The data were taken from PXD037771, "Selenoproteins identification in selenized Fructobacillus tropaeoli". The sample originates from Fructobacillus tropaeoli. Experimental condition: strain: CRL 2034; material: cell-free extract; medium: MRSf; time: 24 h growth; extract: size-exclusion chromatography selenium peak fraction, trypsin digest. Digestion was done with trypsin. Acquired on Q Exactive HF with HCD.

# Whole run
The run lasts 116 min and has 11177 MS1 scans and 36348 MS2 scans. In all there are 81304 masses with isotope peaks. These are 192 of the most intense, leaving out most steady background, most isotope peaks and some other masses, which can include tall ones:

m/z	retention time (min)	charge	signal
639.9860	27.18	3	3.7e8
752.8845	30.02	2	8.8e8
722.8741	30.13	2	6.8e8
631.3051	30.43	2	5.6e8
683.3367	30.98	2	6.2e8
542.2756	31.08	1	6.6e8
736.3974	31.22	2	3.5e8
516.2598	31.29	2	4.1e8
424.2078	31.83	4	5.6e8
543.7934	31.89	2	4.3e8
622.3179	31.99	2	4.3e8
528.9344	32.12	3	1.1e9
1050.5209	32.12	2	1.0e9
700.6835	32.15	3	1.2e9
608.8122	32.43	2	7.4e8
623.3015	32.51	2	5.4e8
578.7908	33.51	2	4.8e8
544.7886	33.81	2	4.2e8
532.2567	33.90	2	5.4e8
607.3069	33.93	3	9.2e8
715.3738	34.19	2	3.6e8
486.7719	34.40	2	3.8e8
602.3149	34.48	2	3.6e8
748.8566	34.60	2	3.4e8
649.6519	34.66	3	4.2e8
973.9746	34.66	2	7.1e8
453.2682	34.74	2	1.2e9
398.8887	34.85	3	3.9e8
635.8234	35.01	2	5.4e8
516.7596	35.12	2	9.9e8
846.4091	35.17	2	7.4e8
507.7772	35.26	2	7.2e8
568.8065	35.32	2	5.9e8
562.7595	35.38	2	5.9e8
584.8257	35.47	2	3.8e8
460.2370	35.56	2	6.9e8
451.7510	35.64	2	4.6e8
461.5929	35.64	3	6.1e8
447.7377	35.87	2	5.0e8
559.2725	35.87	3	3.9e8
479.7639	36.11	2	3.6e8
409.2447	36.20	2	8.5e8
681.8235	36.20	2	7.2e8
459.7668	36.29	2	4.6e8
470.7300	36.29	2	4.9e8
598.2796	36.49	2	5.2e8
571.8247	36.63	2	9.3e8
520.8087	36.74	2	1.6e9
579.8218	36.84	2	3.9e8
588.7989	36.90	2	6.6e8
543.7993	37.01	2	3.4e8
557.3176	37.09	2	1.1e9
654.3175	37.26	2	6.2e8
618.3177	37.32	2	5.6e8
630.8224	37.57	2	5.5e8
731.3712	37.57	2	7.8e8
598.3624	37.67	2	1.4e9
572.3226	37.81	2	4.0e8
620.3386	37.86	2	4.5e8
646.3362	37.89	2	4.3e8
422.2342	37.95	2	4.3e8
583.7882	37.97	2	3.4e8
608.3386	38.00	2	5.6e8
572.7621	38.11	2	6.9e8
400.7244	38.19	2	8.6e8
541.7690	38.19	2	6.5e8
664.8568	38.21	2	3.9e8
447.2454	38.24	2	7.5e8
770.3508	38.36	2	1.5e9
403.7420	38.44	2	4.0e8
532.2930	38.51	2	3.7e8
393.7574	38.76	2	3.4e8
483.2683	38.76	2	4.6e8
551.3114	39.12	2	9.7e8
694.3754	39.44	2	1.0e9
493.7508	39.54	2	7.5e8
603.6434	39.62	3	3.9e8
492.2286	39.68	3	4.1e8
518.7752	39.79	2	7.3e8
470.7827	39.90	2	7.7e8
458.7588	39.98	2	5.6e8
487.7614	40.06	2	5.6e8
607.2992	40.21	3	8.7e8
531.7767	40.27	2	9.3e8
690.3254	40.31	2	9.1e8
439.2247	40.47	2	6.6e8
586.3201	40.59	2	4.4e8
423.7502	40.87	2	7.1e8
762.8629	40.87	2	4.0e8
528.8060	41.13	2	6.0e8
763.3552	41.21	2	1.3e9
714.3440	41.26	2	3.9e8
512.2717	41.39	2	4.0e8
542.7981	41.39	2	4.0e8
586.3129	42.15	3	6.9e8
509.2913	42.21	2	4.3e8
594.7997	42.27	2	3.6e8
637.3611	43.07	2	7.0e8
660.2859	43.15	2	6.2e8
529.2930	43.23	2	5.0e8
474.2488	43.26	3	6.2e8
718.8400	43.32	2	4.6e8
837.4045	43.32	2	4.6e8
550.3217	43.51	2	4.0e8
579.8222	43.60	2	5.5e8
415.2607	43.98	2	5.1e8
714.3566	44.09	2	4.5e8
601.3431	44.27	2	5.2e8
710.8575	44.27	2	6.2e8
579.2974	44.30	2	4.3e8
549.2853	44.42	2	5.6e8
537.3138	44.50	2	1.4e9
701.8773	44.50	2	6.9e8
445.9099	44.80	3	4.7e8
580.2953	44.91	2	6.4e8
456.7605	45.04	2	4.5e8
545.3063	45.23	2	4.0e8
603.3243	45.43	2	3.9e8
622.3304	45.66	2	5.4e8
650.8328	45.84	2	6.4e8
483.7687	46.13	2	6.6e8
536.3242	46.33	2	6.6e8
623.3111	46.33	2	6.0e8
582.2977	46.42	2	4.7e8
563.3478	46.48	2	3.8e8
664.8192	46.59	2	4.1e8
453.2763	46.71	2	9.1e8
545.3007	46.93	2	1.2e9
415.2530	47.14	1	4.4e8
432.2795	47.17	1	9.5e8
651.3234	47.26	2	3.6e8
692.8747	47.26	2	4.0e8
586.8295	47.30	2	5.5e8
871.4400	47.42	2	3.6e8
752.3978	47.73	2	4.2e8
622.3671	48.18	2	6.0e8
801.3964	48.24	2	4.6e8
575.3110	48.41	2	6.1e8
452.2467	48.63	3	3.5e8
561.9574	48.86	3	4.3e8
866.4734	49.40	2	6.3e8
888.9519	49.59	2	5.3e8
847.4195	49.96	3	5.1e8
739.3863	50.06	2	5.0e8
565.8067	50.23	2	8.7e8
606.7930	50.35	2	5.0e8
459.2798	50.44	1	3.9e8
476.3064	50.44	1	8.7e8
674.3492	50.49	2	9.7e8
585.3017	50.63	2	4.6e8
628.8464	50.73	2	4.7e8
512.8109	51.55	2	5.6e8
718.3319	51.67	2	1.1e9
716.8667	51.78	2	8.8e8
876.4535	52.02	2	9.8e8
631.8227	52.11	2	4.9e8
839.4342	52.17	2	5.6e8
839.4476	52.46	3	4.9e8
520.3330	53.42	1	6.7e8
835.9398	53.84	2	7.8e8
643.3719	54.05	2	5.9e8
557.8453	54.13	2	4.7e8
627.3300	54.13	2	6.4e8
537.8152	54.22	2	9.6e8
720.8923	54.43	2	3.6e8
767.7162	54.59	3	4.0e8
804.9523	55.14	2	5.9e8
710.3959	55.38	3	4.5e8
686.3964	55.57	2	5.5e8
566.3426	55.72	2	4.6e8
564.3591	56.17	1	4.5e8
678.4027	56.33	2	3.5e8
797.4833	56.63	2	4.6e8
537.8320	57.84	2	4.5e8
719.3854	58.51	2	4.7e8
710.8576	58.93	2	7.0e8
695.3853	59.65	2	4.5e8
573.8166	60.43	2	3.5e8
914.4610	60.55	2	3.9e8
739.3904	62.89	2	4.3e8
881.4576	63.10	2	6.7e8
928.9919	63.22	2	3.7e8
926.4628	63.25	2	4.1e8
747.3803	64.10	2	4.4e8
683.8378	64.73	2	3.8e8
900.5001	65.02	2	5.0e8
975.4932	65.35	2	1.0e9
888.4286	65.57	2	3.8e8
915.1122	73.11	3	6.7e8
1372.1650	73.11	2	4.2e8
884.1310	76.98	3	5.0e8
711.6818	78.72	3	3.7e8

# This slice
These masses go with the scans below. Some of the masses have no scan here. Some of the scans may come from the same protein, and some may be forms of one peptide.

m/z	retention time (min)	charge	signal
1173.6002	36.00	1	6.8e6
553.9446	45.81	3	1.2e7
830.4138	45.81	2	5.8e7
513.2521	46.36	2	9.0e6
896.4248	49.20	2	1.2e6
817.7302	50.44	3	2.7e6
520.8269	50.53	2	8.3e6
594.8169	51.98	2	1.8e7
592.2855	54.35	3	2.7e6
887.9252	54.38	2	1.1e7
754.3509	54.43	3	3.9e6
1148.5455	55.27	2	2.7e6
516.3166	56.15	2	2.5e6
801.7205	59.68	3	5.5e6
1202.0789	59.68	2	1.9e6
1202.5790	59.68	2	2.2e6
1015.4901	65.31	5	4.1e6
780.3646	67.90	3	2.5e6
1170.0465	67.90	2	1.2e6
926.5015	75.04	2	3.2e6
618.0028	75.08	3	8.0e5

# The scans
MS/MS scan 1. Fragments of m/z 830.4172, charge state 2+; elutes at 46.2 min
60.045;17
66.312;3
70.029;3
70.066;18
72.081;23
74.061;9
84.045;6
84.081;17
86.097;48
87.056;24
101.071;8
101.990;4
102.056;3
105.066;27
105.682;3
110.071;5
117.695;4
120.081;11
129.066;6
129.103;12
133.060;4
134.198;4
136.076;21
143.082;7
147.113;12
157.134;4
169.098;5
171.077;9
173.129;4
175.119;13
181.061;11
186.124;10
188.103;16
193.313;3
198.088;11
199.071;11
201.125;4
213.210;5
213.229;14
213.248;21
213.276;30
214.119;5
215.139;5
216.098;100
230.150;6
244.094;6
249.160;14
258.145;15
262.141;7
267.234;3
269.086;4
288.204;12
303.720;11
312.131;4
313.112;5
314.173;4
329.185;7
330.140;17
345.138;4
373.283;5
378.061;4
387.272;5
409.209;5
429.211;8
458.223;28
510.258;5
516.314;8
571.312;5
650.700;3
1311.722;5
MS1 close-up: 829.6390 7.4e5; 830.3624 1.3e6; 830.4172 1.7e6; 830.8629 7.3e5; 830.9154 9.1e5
Identified fragments: 175.119 (y1 +R), 288.204 (y2 +I), 387.272 (y3 +V), 516.314 (y4 +E), 216.098 (b2 +NT), 330.140 (b3 +N), 429.211 (b4 +V), 198.088 (b2-H2O), 199.071 (b2-NH3), 312.131 (b3-H2O), 313.112 (b3-NH3), 87.056 (a1), 188.103 (a2), 72.081 (imm. V), 74.061 (imm. T), 84.045 (imm. E-H2O), 86.097 (imm. L/I), 101.071 (imm. Q), 102.056 (imm. E)
Sequence: NTNVDTELQEEVIR [99%]
Source protein: DUF4044 domain-containing protein (FTRO_0012720, A0A3F3GX14)

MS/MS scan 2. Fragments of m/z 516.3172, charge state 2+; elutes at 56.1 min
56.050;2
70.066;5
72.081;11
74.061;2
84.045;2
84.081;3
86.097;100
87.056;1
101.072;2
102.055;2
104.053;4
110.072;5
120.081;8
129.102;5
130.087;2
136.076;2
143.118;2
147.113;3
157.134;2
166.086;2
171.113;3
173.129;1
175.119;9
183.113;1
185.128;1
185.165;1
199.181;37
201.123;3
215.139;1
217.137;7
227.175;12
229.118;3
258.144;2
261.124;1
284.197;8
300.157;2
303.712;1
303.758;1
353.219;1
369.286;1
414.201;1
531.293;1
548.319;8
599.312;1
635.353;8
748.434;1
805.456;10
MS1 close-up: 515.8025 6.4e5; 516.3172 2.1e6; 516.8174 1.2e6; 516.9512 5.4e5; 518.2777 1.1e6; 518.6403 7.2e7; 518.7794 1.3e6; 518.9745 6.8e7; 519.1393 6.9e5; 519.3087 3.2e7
Identified fragments: 175.119 (y1 +R), 548.319 (y4 +PYI), 635.353 (y5 +S), 748.434 (y6 +L), 805.456 (y7 +G), 227.175 (b2 +LL), 284.197 (b3 +G), 531.293 (y4-NH3), 199.181 (a2), 143.118 (internal LG-CO), 171.113 (internal LG), 173.129 (internal LS-CO), 183.113 (internal LS-H2O), 201.123 (internal LS), 258.144 (internal GLS), 261.124 (internal PY), 70.066 (imm. P), 86.097 (imm. L/I), 136.076 (imm. Y)
Sequence: LLGLSPYIR [99%]
Source protein: 3-hydroxy-3-methylglutaryl CoA synthase (PksG) (R53137_KAKDMLNK_00634, A0ABN9YUE3)

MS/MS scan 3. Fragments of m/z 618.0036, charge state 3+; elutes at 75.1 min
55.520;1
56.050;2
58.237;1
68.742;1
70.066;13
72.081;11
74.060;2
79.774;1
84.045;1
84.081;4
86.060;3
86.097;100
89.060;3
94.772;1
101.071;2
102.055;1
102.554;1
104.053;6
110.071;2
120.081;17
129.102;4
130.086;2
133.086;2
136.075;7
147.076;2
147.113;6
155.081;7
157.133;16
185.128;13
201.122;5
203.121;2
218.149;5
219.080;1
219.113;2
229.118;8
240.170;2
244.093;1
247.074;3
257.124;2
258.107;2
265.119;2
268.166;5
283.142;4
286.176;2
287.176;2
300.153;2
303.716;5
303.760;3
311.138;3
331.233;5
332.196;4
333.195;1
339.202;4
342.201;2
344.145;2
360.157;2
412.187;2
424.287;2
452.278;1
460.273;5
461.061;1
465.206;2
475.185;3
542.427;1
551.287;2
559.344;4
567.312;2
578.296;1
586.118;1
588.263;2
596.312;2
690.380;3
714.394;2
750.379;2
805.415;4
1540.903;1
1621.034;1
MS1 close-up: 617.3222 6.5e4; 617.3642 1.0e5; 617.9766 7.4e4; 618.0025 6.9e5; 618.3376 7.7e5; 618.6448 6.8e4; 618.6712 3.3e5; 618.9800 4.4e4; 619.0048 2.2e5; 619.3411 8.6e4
Identified fragments: 147.113 (y1 +K), 74.060 (y1^2), 218.149 (y2 +A), 331.233 (y3 +L), 460.273 (y4 +E), 559.344 (y5 +V), 690.380 (y6 +M), 805.415 (y7 +D), 185.128 (b2 +LA), 332.196 (b3 +F), 596.312 (b5 +YT), 750.379 (b7 +PG), 129.102 (y1-H2O), 130.086 (y1-NH3), 201.122 (y2-NH3), 578.296 (b5-H2O), 157.133 (a2), 155.081 (internal PG), 219.080 (internal DM-CO), 219.113 (internal AF), 229.118 (internal LD), 247.074 (internal DM), 265.119 (internal YT), 268.166 (internal PGL), 283.142 (internal FY-CO), 300.153 (internal ALD), 311.138 (internal FY), 339.202 (internal PGLA), 342.201 (internal VEL), 360.157 (internal LDM), 412.187 (internal FYT), 475.185 (internal DMVE), 567.312 (internal PGLALD), 70.066 (imm. P), 72.081 (imm. V), 84.045 (imm. E-H2O), 84.081 (imm. K-NH3), 86.097 (imm. L/I), 102.055 (imm. E), 104.053 (imm. M), 120.081 (imm. F), 136.075 (imm. Y)
Sequence: LAFYTPGLALDMVELAK [99%]
Source protein: 3-hydroxy-3-methylglutaryl CoA synthase (PksG) (R53137_KAKDMLNK_00634, A0ABN9YUE3)

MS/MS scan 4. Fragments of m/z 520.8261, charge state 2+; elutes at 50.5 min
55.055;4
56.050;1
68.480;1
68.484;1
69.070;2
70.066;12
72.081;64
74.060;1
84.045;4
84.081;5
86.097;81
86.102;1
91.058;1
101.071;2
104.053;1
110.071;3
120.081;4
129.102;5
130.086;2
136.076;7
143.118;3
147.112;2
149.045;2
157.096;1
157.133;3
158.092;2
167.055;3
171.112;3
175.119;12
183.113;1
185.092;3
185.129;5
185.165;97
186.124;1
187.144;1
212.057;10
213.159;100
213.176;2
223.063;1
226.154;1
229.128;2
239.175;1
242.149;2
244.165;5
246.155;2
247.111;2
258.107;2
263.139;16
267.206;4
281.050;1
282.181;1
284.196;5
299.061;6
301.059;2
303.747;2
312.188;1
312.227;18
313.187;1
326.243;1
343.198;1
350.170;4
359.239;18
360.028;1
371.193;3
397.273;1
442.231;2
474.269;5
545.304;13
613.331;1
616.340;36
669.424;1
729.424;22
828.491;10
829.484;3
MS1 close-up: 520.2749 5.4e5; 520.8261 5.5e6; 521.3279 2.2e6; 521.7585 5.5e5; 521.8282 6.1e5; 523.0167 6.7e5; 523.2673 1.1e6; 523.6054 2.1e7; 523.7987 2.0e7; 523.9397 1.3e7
Identified fragments: 175.119 (y1 +R), 246.155 (y2 +A), 359.239 (y3 +I), 474.269 (y4 +D), 545.304 (y5 +A), 616.340 (y6 +A), 729.424 (y7 +I), 828.491 (y8 +V), 213.159 (b2 +VL), 312.227 (b3 +V), 158.092 (y1-NH3), 229.128 (y2-NH3), 185.165 (a2), 157.133 (internal IA-CO), 185.129 (internal IA), 258.107 (internal AAD), 284.196 (internal VIA), 326.243 (internal LVI), 371.193 (internal IAAD), 72.081 (imm. V), 86.097 (imm. L/I)
Sequence: VLVIAADIAR [99%]
Source protein: 3-hydroxy-3-methylglutaryl CoA synthase (PksG) (R53137_KAKDMLNK_00634, A0ABN9YUE3)

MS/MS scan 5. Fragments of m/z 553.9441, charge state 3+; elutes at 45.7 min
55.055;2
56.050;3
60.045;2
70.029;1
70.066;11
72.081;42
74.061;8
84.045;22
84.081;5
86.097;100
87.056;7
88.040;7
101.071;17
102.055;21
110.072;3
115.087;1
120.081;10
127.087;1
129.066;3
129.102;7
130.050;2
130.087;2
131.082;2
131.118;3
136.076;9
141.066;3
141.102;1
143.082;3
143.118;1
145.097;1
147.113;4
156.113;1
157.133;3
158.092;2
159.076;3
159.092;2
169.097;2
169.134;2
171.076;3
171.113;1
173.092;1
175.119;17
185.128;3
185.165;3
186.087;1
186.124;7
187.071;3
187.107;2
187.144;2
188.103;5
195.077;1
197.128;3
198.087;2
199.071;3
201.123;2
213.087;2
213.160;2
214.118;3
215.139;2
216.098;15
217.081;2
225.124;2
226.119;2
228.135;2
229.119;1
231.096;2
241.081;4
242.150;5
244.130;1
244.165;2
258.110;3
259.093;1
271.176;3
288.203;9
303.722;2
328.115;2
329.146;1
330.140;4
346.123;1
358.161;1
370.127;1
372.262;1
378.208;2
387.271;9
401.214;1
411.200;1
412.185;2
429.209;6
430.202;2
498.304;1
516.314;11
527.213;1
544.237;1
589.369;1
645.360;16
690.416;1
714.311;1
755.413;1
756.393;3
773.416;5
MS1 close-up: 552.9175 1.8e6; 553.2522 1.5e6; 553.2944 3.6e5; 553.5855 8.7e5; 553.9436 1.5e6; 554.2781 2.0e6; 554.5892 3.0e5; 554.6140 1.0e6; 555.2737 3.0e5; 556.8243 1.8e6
The same neutral mass as scan 1, at another charge and at about the same time. The peaks in common include scan 1's b2, b3, b4, y1, y2, y3 and y4.
Identified fragments: 175.119 (y1 +R), 288.203 (y2 +I), 387.271 (y3 +V), 516.314 (y4 +E), 645.360 (y5 +E), 773.416 (y6 +Q), 216.098 (b2 +NT), 330.140 (b3 +N), 429.209 (b4 +V), 544.237 (b5 +D), 158.092 (y1-NH3), 271.176 (y2-NH3), 498.304 (y4-H2O), 756.393 (y6-NH3), 378.208 (y6-H2O^2), 198.087 (b2-H2O), 199.071 (b2-NH3), 411.200 (b4-H2O), 412.185 (b4-NH3), 527.213 (b5-NH3), 87.056 (a1), 188.103 (a2), 401.214 (a4), 185.165 (internal VI-CO), 186.124 (internal NV-CO), 201.123 (internal EV-CO), 213.087 (internal TE-H2O), 213.160 (internal VI), 214.118 (internal NV), 217.081 (internal DT), 229.119 (internal EV), 231.096 (internal TE), 241.081 (internal EE-H2O), 242.150 (internal LQ), 258.110 (internal QE), 259.093 (internal EE), 328.115 (internal DTE-H2O), 329.146 (internal NVD), 346.123 (internal DTE), 358.161 (internal EEV), 72.081 (imm. V), 74.061 (imm. T), 84.045 (imm. E-H2O), 86.097 (imm. L/I), 88.040 (imm. D), 101.071 (imm. Q), 102.055 (imm. E)
Sequence: NTNVDTELQEEVIR [99%]
Source protein: DUF4044 domain-containing protein (FTRO_0012720, A0A3F3GX14)

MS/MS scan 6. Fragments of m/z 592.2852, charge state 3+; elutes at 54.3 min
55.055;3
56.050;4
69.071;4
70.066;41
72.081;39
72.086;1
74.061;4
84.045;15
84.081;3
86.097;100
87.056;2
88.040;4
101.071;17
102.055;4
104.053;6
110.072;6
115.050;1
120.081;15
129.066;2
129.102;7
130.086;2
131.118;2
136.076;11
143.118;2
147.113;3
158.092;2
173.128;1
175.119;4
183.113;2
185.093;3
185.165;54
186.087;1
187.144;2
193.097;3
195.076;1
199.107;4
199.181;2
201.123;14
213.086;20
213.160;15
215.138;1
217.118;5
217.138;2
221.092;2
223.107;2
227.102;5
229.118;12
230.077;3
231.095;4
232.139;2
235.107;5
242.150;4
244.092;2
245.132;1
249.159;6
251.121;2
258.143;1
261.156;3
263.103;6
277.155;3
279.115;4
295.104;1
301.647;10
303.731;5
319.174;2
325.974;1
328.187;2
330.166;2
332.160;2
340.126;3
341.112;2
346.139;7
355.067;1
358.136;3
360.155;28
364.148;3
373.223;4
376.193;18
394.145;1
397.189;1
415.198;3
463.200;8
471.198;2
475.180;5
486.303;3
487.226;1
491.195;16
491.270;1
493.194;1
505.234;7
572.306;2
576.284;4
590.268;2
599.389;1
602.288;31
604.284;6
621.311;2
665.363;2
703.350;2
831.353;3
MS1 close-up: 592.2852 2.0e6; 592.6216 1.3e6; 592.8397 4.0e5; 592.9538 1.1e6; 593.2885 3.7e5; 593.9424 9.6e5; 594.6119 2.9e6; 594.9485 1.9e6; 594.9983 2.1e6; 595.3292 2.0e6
Identified fragments: 175.119 (y1 +R), 232.139 (y2 +G), 319.174 (y3 +S), 376.193 (y4 +G), 505.234 (y5 +E), 602.288 (y6 +P), 301.647 (y6^2), 831.353 (y9 +GGD), 213.160 (b2 +VI), 572.306 (b5 +PDF), 703.350 (b6 +M), 158.092 (y1-NH3), 487.226 (y5-H2O), 185.165 (a2), 87.056 (internal GG-CO), 115.050 (internal GG), 185.093 (internal PD-CO), 186.087 (internal QG), 199.107 (internal PE-CO), 213.086 (internal PD), 217.138 (internal MI-CO), 227.102 (internal PE), 230.077 (internal GGD), 235.107 (internal DF-CO), 242.150 (internal IQ), 245.132 (internal MI), 251.121 (internal FM-CO), 263.103 (internal DF), 279.115 (internal FM), 358.136 (internal QGGD), 360.155 (internal PDF), 394.145 (internal DFM), 491.195 (internal PDFM), 70.066 (imm. P), 72.081 (imm. V), 84.045 (imm. E-H2O), 86.097 (imm. L/I), 88.040 (imm. D), 101.071 (imm. Q), 102.055 (imm. E), 104.053 (imm. M), 120.081 (imm. F)
Sequence: VIPDFMIQGGDPEGSGR [99%]
Source protein: Peptidyl-prolyl cis-trans isomerase (FTRO_0060040, A0A3F3HA30)

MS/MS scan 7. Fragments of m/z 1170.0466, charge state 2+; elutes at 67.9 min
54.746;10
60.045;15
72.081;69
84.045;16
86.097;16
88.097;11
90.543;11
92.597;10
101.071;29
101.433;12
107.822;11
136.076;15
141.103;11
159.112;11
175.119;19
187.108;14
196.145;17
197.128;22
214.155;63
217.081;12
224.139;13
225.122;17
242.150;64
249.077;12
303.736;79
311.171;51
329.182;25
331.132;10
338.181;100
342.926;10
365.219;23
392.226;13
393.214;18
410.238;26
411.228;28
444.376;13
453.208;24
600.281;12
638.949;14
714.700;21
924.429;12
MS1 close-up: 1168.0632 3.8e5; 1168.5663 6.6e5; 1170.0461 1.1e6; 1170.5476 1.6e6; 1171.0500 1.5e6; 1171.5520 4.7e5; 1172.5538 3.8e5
Identified fragments: 175.119 (y1 +R), 338.181 (y2 +Y), 453.208 (y3 +D), 600.281 (y4 +F), 242.150 (b2 +QL), 329.182 (b3 +S), 224.139 (b2-H2O), 225.122 (b2-NH3), 311.171 (b3-H2O), 410.238 (b4-H2O), 411.228 (b4-NH3), 101.071 (a1), 214.155 (a2), 159.112 (internal SV-CO), 187.108 (internal SV), 217.081 (internal SE), 60.045 (imm. S), 72.081 (imm. V), 84.045 (imm. E-H2O), 86.097 (imm. L/I), 136.076 (imm. Y)
Sequence: QLSVSEYEDVFNSQLFDYR [90%]
Source protein: a variant or close relative of 3-hydroxy-3-methylglutaryl CoA synthase (PksG) (R53137_KAKDMLNK_00634, A0ABN9YUE3)

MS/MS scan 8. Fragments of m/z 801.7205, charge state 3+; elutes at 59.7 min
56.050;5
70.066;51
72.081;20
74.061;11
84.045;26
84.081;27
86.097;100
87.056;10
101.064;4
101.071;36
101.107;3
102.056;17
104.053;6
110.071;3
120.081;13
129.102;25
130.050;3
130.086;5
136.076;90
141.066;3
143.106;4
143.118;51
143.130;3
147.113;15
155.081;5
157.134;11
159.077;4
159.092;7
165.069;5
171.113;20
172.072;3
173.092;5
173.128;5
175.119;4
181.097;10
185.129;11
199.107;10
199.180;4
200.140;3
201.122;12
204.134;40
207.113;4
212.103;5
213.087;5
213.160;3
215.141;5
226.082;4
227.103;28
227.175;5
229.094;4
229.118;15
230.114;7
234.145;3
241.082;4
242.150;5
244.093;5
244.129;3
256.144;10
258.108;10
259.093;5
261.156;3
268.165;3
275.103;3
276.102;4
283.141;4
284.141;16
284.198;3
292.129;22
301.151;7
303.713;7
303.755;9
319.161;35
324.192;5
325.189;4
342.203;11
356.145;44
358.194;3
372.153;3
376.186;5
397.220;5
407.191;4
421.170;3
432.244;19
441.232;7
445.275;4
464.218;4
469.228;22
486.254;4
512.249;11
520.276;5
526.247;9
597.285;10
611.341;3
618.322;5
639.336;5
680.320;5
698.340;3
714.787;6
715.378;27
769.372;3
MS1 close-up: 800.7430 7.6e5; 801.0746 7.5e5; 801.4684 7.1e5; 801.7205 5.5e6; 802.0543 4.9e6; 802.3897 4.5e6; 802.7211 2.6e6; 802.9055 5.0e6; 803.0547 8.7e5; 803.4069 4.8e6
Identified fragments: 147.113 (y1 +K), 74.061 (y1^2), 204.134 (y2 +G), 319.161 (y3 +D), 432.244 (y4 +L), 618.322 (y5 +W), 715.378 (y6 +P), 358.194 (y6^2), 171.113 (b2 +GL), 268.165 (b3 +P), 526.247 (b5 +EE), 639.336 (b6 +I), 129.102 (y1-H2O), 130.086 (y1-NH3), 301.151 (y3-H2O), 143.118 (a2), 611.341 (a6), 141.066 (internal GT-H2O), 155.081 (internal TA-H2O), 159.077 (internal GT), 172.072 (internal NG), 173.092 (internal TA), 181.097 (internal TP-H2O), 199.107 (internal TP), 201.122 (internal LD-CO), 212.103 (internal QT-H2O), 226.082 (internal EN-H2O), 227.103 (internal PE), 229.094 (internal NGG), 229.118 (internal LD), 230.114 (internal QT), 241.082 (internal EE-H2O), 242.150 (internal IQ), 244.093 (internal EN), 256.144 (internal PW-CO), 258.108 (internal QE), 259.093 (internal EE), 284.141 (internal PW), 292.129 (internal YQ), 356.145 (internal PEE), 372.153 (internal QEN), 421.170 (internal YQE), 464.218 (internal QTAY), 469.228 (internal LPEE), 512.249 (internal PWLD), 597.285 (internal PEEIQ), 698.340 (internal PEEIQT), 70.066 (imm. P), 84.045 (imm. E-H2O), 84.081 (imm. K-NH3), 86.097 (imm. L/I), 87.056 (imm. N), 101.071 (imm. Q), 101.107 (imm. K), 102.056 (imm. E), 136.076 (imm. Y), 159.092 (imm. W)
Sequence: GLPEEIQTAYQENGGTPWLDGK [90%]
Source protein: Peptidyl-prolyl cis-trans isomerase (FTRO_0060040, A0A3F3HA30)

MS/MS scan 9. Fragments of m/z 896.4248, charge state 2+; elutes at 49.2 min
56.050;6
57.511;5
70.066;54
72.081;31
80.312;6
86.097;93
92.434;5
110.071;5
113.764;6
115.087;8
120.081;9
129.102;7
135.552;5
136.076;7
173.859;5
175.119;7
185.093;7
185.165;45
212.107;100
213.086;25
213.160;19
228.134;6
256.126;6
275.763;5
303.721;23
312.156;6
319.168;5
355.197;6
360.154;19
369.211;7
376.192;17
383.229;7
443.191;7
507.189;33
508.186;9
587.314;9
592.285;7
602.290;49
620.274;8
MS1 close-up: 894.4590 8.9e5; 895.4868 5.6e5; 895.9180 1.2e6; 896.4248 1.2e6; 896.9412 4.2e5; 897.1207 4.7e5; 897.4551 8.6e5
Identified fragments: 175.119 (y1 +R), 319.168 (y3 +SG), 376.192 (y4 +G), 602.290 (y6 +PE), 213.160 (b2 +VI), 185.165 (a2), 185.093 (internal PD-CO), 213.086 (internal PD), 360.154 (internal PDF), 507.189 (internal PDFM[+15.9949]), 620.274 (internal PDFM[+15.9949]I), 70.066 (imm. P), 72.081 (imm. V), 86.097 (imm. L/I), 120.081 (imm. F)
Sequence: VIPDFM[+15.9949]IQGGDPEGSGR isolated at M+1 [60%]; alternatively anything else [40%]
Source protein: Peptidyl-prolyl cis-trans isomerase (FTRO_0060040, A0A3F3HA30), if the peptide is right

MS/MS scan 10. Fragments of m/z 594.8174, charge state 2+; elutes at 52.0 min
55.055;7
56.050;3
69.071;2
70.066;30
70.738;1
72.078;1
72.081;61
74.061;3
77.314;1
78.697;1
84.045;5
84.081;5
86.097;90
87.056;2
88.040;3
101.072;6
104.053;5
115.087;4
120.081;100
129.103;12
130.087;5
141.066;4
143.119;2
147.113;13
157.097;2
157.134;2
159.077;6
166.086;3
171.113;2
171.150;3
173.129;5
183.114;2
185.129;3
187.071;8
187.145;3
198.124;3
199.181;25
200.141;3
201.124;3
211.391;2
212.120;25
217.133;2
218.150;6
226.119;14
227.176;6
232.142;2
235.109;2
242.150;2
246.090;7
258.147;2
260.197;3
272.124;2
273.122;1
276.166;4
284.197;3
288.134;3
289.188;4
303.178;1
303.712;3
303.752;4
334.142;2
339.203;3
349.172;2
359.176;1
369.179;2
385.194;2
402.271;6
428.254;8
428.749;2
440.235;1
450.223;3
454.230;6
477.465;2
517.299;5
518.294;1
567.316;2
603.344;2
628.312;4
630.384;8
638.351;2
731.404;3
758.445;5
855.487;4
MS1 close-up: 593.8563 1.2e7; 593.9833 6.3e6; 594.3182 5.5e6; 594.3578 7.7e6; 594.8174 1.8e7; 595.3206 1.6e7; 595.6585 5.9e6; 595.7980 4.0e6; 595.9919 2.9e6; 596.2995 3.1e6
Identified fragments: 147.113 (y1 +K), 218.150 (y2 +A), 289.188 (y3 +A), 402.271 (y4 +L), 517.299 (y5 +D), 630.384 (y6 +L), 758.445 (y7 +Q), 855.487 (y8 +P), 428.254 (y8^2), 187.071 (b2 +AD), 334.142 (b3 +F), 129.103 (y1-H2O), 130.087 (y1-NH3), 200.141 (y2-H2O), 201.124 (y2-NH3), 159.077 (a2), 157.134 (internal LA-CO), 185.129 (internal LA), 198.124 (internal PQ-CO), 226.119 (internal PQ), 242.150 (internal QL), 339.203 (internal PQL), 454.230 (internal PQLD), 567.316 (internal PQLDL), 638.351 (internal PQLDLA), 70.066 (imm. P), 84.045 (imm. Q-NH3), 84.081 (imm. K-NH3), 86.097 (imm. L/I), 88.040 (imm. D), 101.072 (imm. Q), 120.081 (imm. F)
Sequence: ADFPQLDLAAK [99%]
Source protein: Peptidyl-prolyl cis-trans isomerase (FTRO_0060040, A0A3F3HA30)

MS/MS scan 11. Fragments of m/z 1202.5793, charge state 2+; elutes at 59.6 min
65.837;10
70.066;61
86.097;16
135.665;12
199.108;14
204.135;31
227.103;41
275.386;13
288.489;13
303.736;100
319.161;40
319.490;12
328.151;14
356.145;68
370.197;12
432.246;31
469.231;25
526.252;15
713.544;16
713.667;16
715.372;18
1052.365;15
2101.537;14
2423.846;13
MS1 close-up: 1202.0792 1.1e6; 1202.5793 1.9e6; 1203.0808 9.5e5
Identified fragments: 204.135 (y2 +GK), 319.161 (y3 +D), 432.246 (y4 +L), 715.372 (y6 +PW), 526.252 (b5), 356.145 (internal PEE), 469.231 (internal LPEE), 70.066 (imm. P), 86.097 (imm. L/I)
Sequence: GLPEEIQTAYQENGGTPWLDGK isolated at M+1 [60%]; alternatively anything else [40%]
Source protein: Peptidyl-prolyl cis-trans isomerase (FTRO_0060040, A0A3F3HA30), if the peptide is right

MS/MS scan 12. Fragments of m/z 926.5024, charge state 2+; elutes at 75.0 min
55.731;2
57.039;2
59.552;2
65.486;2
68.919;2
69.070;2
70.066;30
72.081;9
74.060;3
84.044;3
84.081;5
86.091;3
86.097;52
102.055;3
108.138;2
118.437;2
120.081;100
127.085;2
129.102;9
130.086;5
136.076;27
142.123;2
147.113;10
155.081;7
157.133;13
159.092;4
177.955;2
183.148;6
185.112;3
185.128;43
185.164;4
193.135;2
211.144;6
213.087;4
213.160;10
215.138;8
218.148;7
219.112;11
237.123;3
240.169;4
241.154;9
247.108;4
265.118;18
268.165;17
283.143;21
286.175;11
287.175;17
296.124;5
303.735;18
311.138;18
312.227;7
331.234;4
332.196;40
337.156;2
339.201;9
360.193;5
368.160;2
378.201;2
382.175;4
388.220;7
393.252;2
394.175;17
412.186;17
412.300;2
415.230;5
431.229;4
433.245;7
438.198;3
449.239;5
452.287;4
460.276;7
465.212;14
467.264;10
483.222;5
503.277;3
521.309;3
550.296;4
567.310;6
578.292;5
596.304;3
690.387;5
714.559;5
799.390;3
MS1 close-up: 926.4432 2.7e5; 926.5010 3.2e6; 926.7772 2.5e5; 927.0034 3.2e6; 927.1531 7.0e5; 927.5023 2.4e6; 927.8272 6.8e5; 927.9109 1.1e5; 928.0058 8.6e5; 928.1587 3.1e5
The same neutral mass as scan 3, in a different charge state and at about the same time. The peaks in common include scan 3's b2, b3, b5, y1, y2, y3, y4 and y6.
Identified fragments: 147.113 (y1 +K), 218.148 (y2 +A), 331.234 (y3 +L), 460.276 (y4 +E), 690.387 (y6 +MV), 185.128 (b2 +LA), 332.196 (b3 +F), 596.304 (b5 +YT), 129.102 (y1-H2O), 130.086 (y1-NH3), 578.292 (b5-H2O), 157.133 (a2), 127.085 (internal PG-CO), 155.081 (internal PG), 219.112 (internal AF), 237.123 (internal YT-CO), 247.108 (internal YT-H2O), 265.118 (internal YT), 268.165 (internal PGL), 283.143 (internal FY-CO), 311.138 (internal FY), 339.201 (internal PGLA), 382.175 (internal AFY), 394.175 (internal FYT-H2O), 412.186 (internal FYT), 452.287 (internal PGLAL), 483.222 (internal AFYT), 567.310 (internal PGLALD), 70.066 (imm. P), 72.081 (imm. V), 74.060 (imm. T), 84.044 (imm. E-H2O), 84.081 (imm. K-NH3), 86.097 (imm. L/I), 102.055 (imm. E), 120.081 (imm. F), 136.076 (imm. Y)
Sequence: LAFYTPGLALDMVELAK [98%]
Source protein: 3-hydroxy-3-methylglutaryl CoA synthase (PksG) (R53137_KAKDMLNK_00634, A0ABN9YUE3)

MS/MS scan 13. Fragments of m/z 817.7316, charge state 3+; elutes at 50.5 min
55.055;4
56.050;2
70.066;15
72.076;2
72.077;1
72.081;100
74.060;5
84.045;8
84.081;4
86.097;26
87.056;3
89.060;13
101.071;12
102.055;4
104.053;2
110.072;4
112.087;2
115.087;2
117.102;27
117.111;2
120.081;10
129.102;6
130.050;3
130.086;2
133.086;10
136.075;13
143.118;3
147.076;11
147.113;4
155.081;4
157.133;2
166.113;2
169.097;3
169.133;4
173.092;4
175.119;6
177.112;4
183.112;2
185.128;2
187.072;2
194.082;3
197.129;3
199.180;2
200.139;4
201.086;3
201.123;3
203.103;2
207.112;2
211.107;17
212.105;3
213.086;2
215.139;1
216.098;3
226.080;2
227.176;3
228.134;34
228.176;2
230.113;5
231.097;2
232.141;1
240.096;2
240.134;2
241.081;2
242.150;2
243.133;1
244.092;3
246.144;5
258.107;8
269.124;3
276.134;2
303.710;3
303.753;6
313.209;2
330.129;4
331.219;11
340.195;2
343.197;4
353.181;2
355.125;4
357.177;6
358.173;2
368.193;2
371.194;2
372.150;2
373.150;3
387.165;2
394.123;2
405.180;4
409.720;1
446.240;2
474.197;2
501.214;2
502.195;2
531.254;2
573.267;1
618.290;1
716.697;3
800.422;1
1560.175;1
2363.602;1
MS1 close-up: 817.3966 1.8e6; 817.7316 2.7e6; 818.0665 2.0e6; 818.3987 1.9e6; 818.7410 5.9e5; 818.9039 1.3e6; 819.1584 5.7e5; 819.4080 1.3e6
Identified fragments: 175.119 (y1 +R), 331.219 (y2 +R), 166.113 (y2^2), 409.720 (y7^2), 228.134 (b2 +VQ), 357.177 (b3 +E), 618.290 (b5 +NF), 313.209 (y2-H2O), 800.422 (y7-H2O), 211.107 (b2-NH3), 200.139 (a2), 157.133 (internal AI-CO), 185.128 (internal AI), 187.072 (internal AD), 216.098 (internal QS), 226.080 (internal EN-H2O), 230.113 (internal QE-CO), 240.096 (internal QE-H2O), 244.092 (internal EN), 258.107 (internal QE), 276.134 (internal FQ), 330.129 (internal DVD), 343.197 (internal SAIA), 372.150 (internal QEN), 72.081 (imm. V), 84.045 (imm. E-H2O), 86.097 (imm. L/I), 87.056 (imm. N), 101.071 (imm. Q), 102.055 (imm. E), 104.053 (imm. M), 112.087 (imm. R-NH3), 120.081 (imm. F)
Sequence: VQENFQSAIASQDVDGMLADRR isolated at M+1 [85%]; alternatively anything else [15%]
Source protein: 3-hydroxy-3-methylglutaryl CoA synthase (PksG) (R53137_KAKDMLNK_00634, A0ABN9YUE3)

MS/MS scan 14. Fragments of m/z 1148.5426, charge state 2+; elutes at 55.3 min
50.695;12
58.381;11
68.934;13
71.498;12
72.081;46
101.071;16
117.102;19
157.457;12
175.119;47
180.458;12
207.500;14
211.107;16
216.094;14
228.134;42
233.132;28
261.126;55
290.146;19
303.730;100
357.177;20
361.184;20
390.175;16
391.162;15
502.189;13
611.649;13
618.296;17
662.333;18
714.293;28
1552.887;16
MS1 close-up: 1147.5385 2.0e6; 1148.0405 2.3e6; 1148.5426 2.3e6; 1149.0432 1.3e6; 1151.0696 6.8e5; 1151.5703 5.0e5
Identified fragments: 175.119 (y1 +R), 290.146 (y2 +D), 361.184 (y3 +A), 662.333 (y6 +GML), 228.134 (b2 +VQ), 357.177 (b3 +E), 618.296 (b5 +NF), 211.107 (b2-NH3), 390.175 (internal NFQ), 391.162 (internal ENF), 72.081 (imm. V), 101.071 (imm. Q)
Sequence: VQENFQSAIASQDVDGMLADR isolated at M+2 [90%]
Source protein: 3-hydroxy-3-methylglutaryl CoA synthase (PksG) (R53137_KAKDMLNK_00634, A0ABN9YUE3)

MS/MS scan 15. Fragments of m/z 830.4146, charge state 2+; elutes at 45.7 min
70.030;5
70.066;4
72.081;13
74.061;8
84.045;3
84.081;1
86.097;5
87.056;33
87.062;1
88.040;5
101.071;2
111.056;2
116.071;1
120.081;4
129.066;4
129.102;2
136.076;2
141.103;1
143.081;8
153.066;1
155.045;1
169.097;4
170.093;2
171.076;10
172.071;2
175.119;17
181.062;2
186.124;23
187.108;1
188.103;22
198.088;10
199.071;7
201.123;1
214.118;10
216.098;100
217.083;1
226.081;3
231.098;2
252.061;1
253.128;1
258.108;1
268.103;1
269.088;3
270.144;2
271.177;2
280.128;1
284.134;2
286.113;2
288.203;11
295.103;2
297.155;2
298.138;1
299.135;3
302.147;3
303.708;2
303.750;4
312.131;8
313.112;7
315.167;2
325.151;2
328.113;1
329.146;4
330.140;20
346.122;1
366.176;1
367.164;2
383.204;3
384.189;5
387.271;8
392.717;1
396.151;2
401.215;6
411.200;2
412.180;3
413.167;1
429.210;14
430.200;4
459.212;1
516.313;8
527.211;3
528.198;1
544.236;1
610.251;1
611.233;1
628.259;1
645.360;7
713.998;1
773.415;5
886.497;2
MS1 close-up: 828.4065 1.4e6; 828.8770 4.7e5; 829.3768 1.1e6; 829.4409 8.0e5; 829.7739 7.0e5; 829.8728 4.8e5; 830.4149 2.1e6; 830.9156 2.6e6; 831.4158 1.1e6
Same neutral mass as scan 5, at another charge and at about the same time. The peaks in common include scan 5's b4, b5, y1, y2, y3, y4, y5 and y6.
Identified fragments: 175.119 (y1 +R), 288.203 (y2 +I), 387.271 (y3 +V), 516.313 (y4 +E), 645.360 (y5 +E), 773.415 (y6 +Q), 886.497 (y7 +L), 216.098 (b2 +NT), 330.140 (b3 +N), 429.210 (b4 +V), 544.236 (b5 +D), 271.177 (y2-NH3), 198.088 (b2-H2O), 199.071 (b2-NH3), 312.131 (b3-H2O), 313.112 (b3-NH3), 411.200 (b4-H2O), 412.180 (b4-NH3), 527.211 (b5-NH3), 628.259 (b6-NH3), 87.056 (a1), 188.103 (a2), 302.147 (a3), 401.215 (a4), 186.124 (internal NV-CO), 214.118 (internal NV), 217.083 (internal DT), 231.098 (internal TE), 258.108 (internal QE), 297.155 (internal TNV-H2O), 315.167 (internal TNV), 328.113 (internal DTE-H2O), 329.146 (internal NVD), 346.122 (internal DTE), 72.081 (imm. V), 74.061 (imm. T), 84.045 (imm. E-H2O), 86.097 (imm. L/I), 88.040 (imm. D), 101.071 (imm. Q)
Sequence: NTNVDTELQEEVIR [99%]
Source protein: DUF4044 domain-containing protein (FTRO_0012720, A0A3F3GX14)

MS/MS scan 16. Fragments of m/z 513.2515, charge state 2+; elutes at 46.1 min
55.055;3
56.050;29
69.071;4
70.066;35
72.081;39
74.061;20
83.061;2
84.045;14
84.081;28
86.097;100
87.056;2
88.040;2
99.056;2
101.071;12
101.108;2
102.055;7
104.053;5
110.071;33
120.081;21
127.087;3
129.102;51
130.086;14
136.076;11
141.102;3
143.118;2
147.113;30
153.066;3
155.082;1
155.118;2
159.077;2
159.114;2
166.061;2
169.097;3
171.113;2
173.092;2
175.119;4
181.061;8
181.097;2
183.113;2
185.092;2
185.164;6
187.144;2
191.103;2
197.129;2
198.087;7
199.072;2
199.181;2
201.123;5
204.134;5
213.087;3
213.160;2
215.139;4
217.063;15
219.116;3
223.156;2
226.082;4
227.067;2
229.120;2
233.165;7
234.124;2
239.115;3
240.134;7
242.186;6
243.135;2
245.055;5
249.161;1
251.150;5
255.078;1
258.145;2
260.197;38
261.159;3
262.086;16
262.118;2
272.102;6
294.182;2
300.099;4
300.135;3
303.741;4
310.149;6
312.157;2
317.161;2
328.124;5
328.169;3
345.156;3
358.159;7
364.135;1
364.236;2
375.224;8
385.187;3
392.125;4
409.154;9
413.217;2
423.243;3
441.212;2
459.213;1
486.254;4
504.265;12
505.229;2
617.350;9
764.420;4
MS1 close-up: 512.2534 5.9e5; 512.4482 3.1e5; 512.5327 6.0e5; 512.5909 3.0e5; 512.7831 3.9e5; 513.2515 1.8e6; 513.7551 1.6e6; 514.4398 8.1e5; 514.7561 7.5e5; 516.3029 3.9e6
Identified fragments: 147.113 (y1 +K), 260.197 (y2 +L), 375.224 (y3 +D), 504.265 (y4 +E), 617.350 (y5 +I), 764.420 (y6 +F), 262.086 (b2 +M[+15.9949]N), 409.154 (b3 +F), 129.102 (y1-H2O), 130.086 (y1-NH3), 242.186 (y2-H2O), 486.254 (y4-H2O), 198.087 (b2-CH4SO), 345.156 (b3-CH4SO), 392.125 (b3-NH3), 358.159 (internal IED), 505.229 (internal FIED), 84.045 (imm. E-H2O), 84.081 (imm. K-NH3), 86.097 (imm. L/I), 87.056 (imm. N), 88.040 (imm. D), 101.108 (imm. K), 102.055 (imm. E), 104.053 (imm. M), 120.081 (imm. F)
Sequence: M[+15.9949]NFIEDLK [99%]
Source protein: Tyrosine--tRNA ligase (tyrS, A0A3F3HG44)

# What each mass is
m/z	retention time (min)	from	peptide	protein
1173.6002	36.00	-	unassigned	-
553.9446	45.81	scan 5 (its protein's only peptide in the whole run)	NTNVDTELQEEVIR	DUF4044 domain-containing protein (A0A3F3GX14) (rests on one peptide)
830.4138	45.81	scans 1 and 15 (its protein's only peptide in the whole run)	NTNVDTELQEEVIR	DUF4044 domain-containing protein (A0A3F3GX14) (rests on one peptide)
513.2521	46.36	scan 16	M[+15.9949]NFIEDLK	tyrS
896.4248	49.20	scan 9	VIPDFM[+15.9949]IQGGDPEGSGR isolated at M+1 (uncertain)	Peptidyl-prolyl cis-trans isomerase (A0A3F3HA30), if the peptide is right
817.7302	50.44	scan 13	VQENFQSAIASQDVDGMLADRR isolated at M+1	3-hydroxy-3-methylglutaryl CoA synthase (PksG) (A0ABN9YUE3)
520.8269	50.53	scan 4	VLVIAADIAR	3-hydroxy-3-methylglutaryl CoA synthase (PksG) (A0ABN9YUE3)
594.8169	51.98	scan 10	ADFPQLDLAAK	Peptidyl-prolyl cis-trans isomerase (A0A3F3HA30)
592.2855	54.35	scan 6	VIPDFMIQGGDPEGSGR	Peptidyl-prolyl cis-trans isomerase (A0A3F3HA30)
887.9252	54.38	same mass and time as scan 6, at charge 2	VIPDFMIQGGDPEGSGR	Peptidyl-prolyl cis-trans isomerase (A0A3F3HA30)
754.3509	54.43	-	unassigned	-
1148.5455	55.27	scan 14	VQENFQSAIASQDVDGMLADR isolated at M+2	3-hydroxy-3-methylglutaryl CoA synthase (PksG) (A0ABN9YUE3)
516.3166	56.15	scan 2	LLGLSPYIR	3-hydroxy-3-methylglutaryl CoA synthase (PksG) (A0ABN9YUE3)
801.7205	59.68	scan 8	GLPEEIQTAYQENGGTPWLDGK	Peptidyl-prolyl cis-trans isomerase (A0A3F3HA30)
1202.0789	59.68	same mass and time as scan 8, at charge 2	GLPEEIQTAYQENGGTPWLDGK	Peptidyl-prolyl cis-trans isomerase (A0A3F3HA30)
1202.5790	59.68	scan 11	GLPEEIQTAYQENGGTPWLDGK isolated at M+1 (uncertain)	Peptidyl-prolyl cis-trans isomerase (A0A3F3HA30), if the peptide is right
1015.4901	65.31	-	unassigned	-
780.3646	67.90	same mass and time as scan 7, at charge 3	QLSVSEYEDVFNSQLFDYR	a variant or close relative of 3-hydroxy-3-methylglutaryl CoA synthase (PksG) (A0ABN9YUE3)
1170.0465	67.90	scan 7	QLSVSEYEDVFNSQLFDYR	a variant or close relative of 3-hydroxy-3-methylglutaryl CoA synthase (PksG) (A0ABN9YUE3)
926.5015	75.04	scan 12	LAFYTPGLALDMVELAK	3-hydroxy-3-methylglutaryl CoA synthase (PksG) (A0ABN9YUE3)
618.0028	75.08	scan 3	LAFYTPGLALDMVELAK	3-hydroxy-3-methylglutaryl CoA synthase (PksG) (A0ABN9YUE3)

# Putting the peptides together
- Scans 2, 3, 4, 7, 12, 13 and 14: 6 peptides of 3-hydroxy-3-methylglutaryl CoA synthase (PksG) (R53137_KAKDMLNK_00634, A0ABN9YUE3) or of its close relatives.
- Scans 6, 8 and 10: 3 peptides of Peptidyl-prolyl cis-trans isomerase (FTRO_0060040, A0A3F3HA30). These scans cover residues 2-12, 58-74 and 131-152 of its 192 residues. Scans 9 and 11 may belong here too.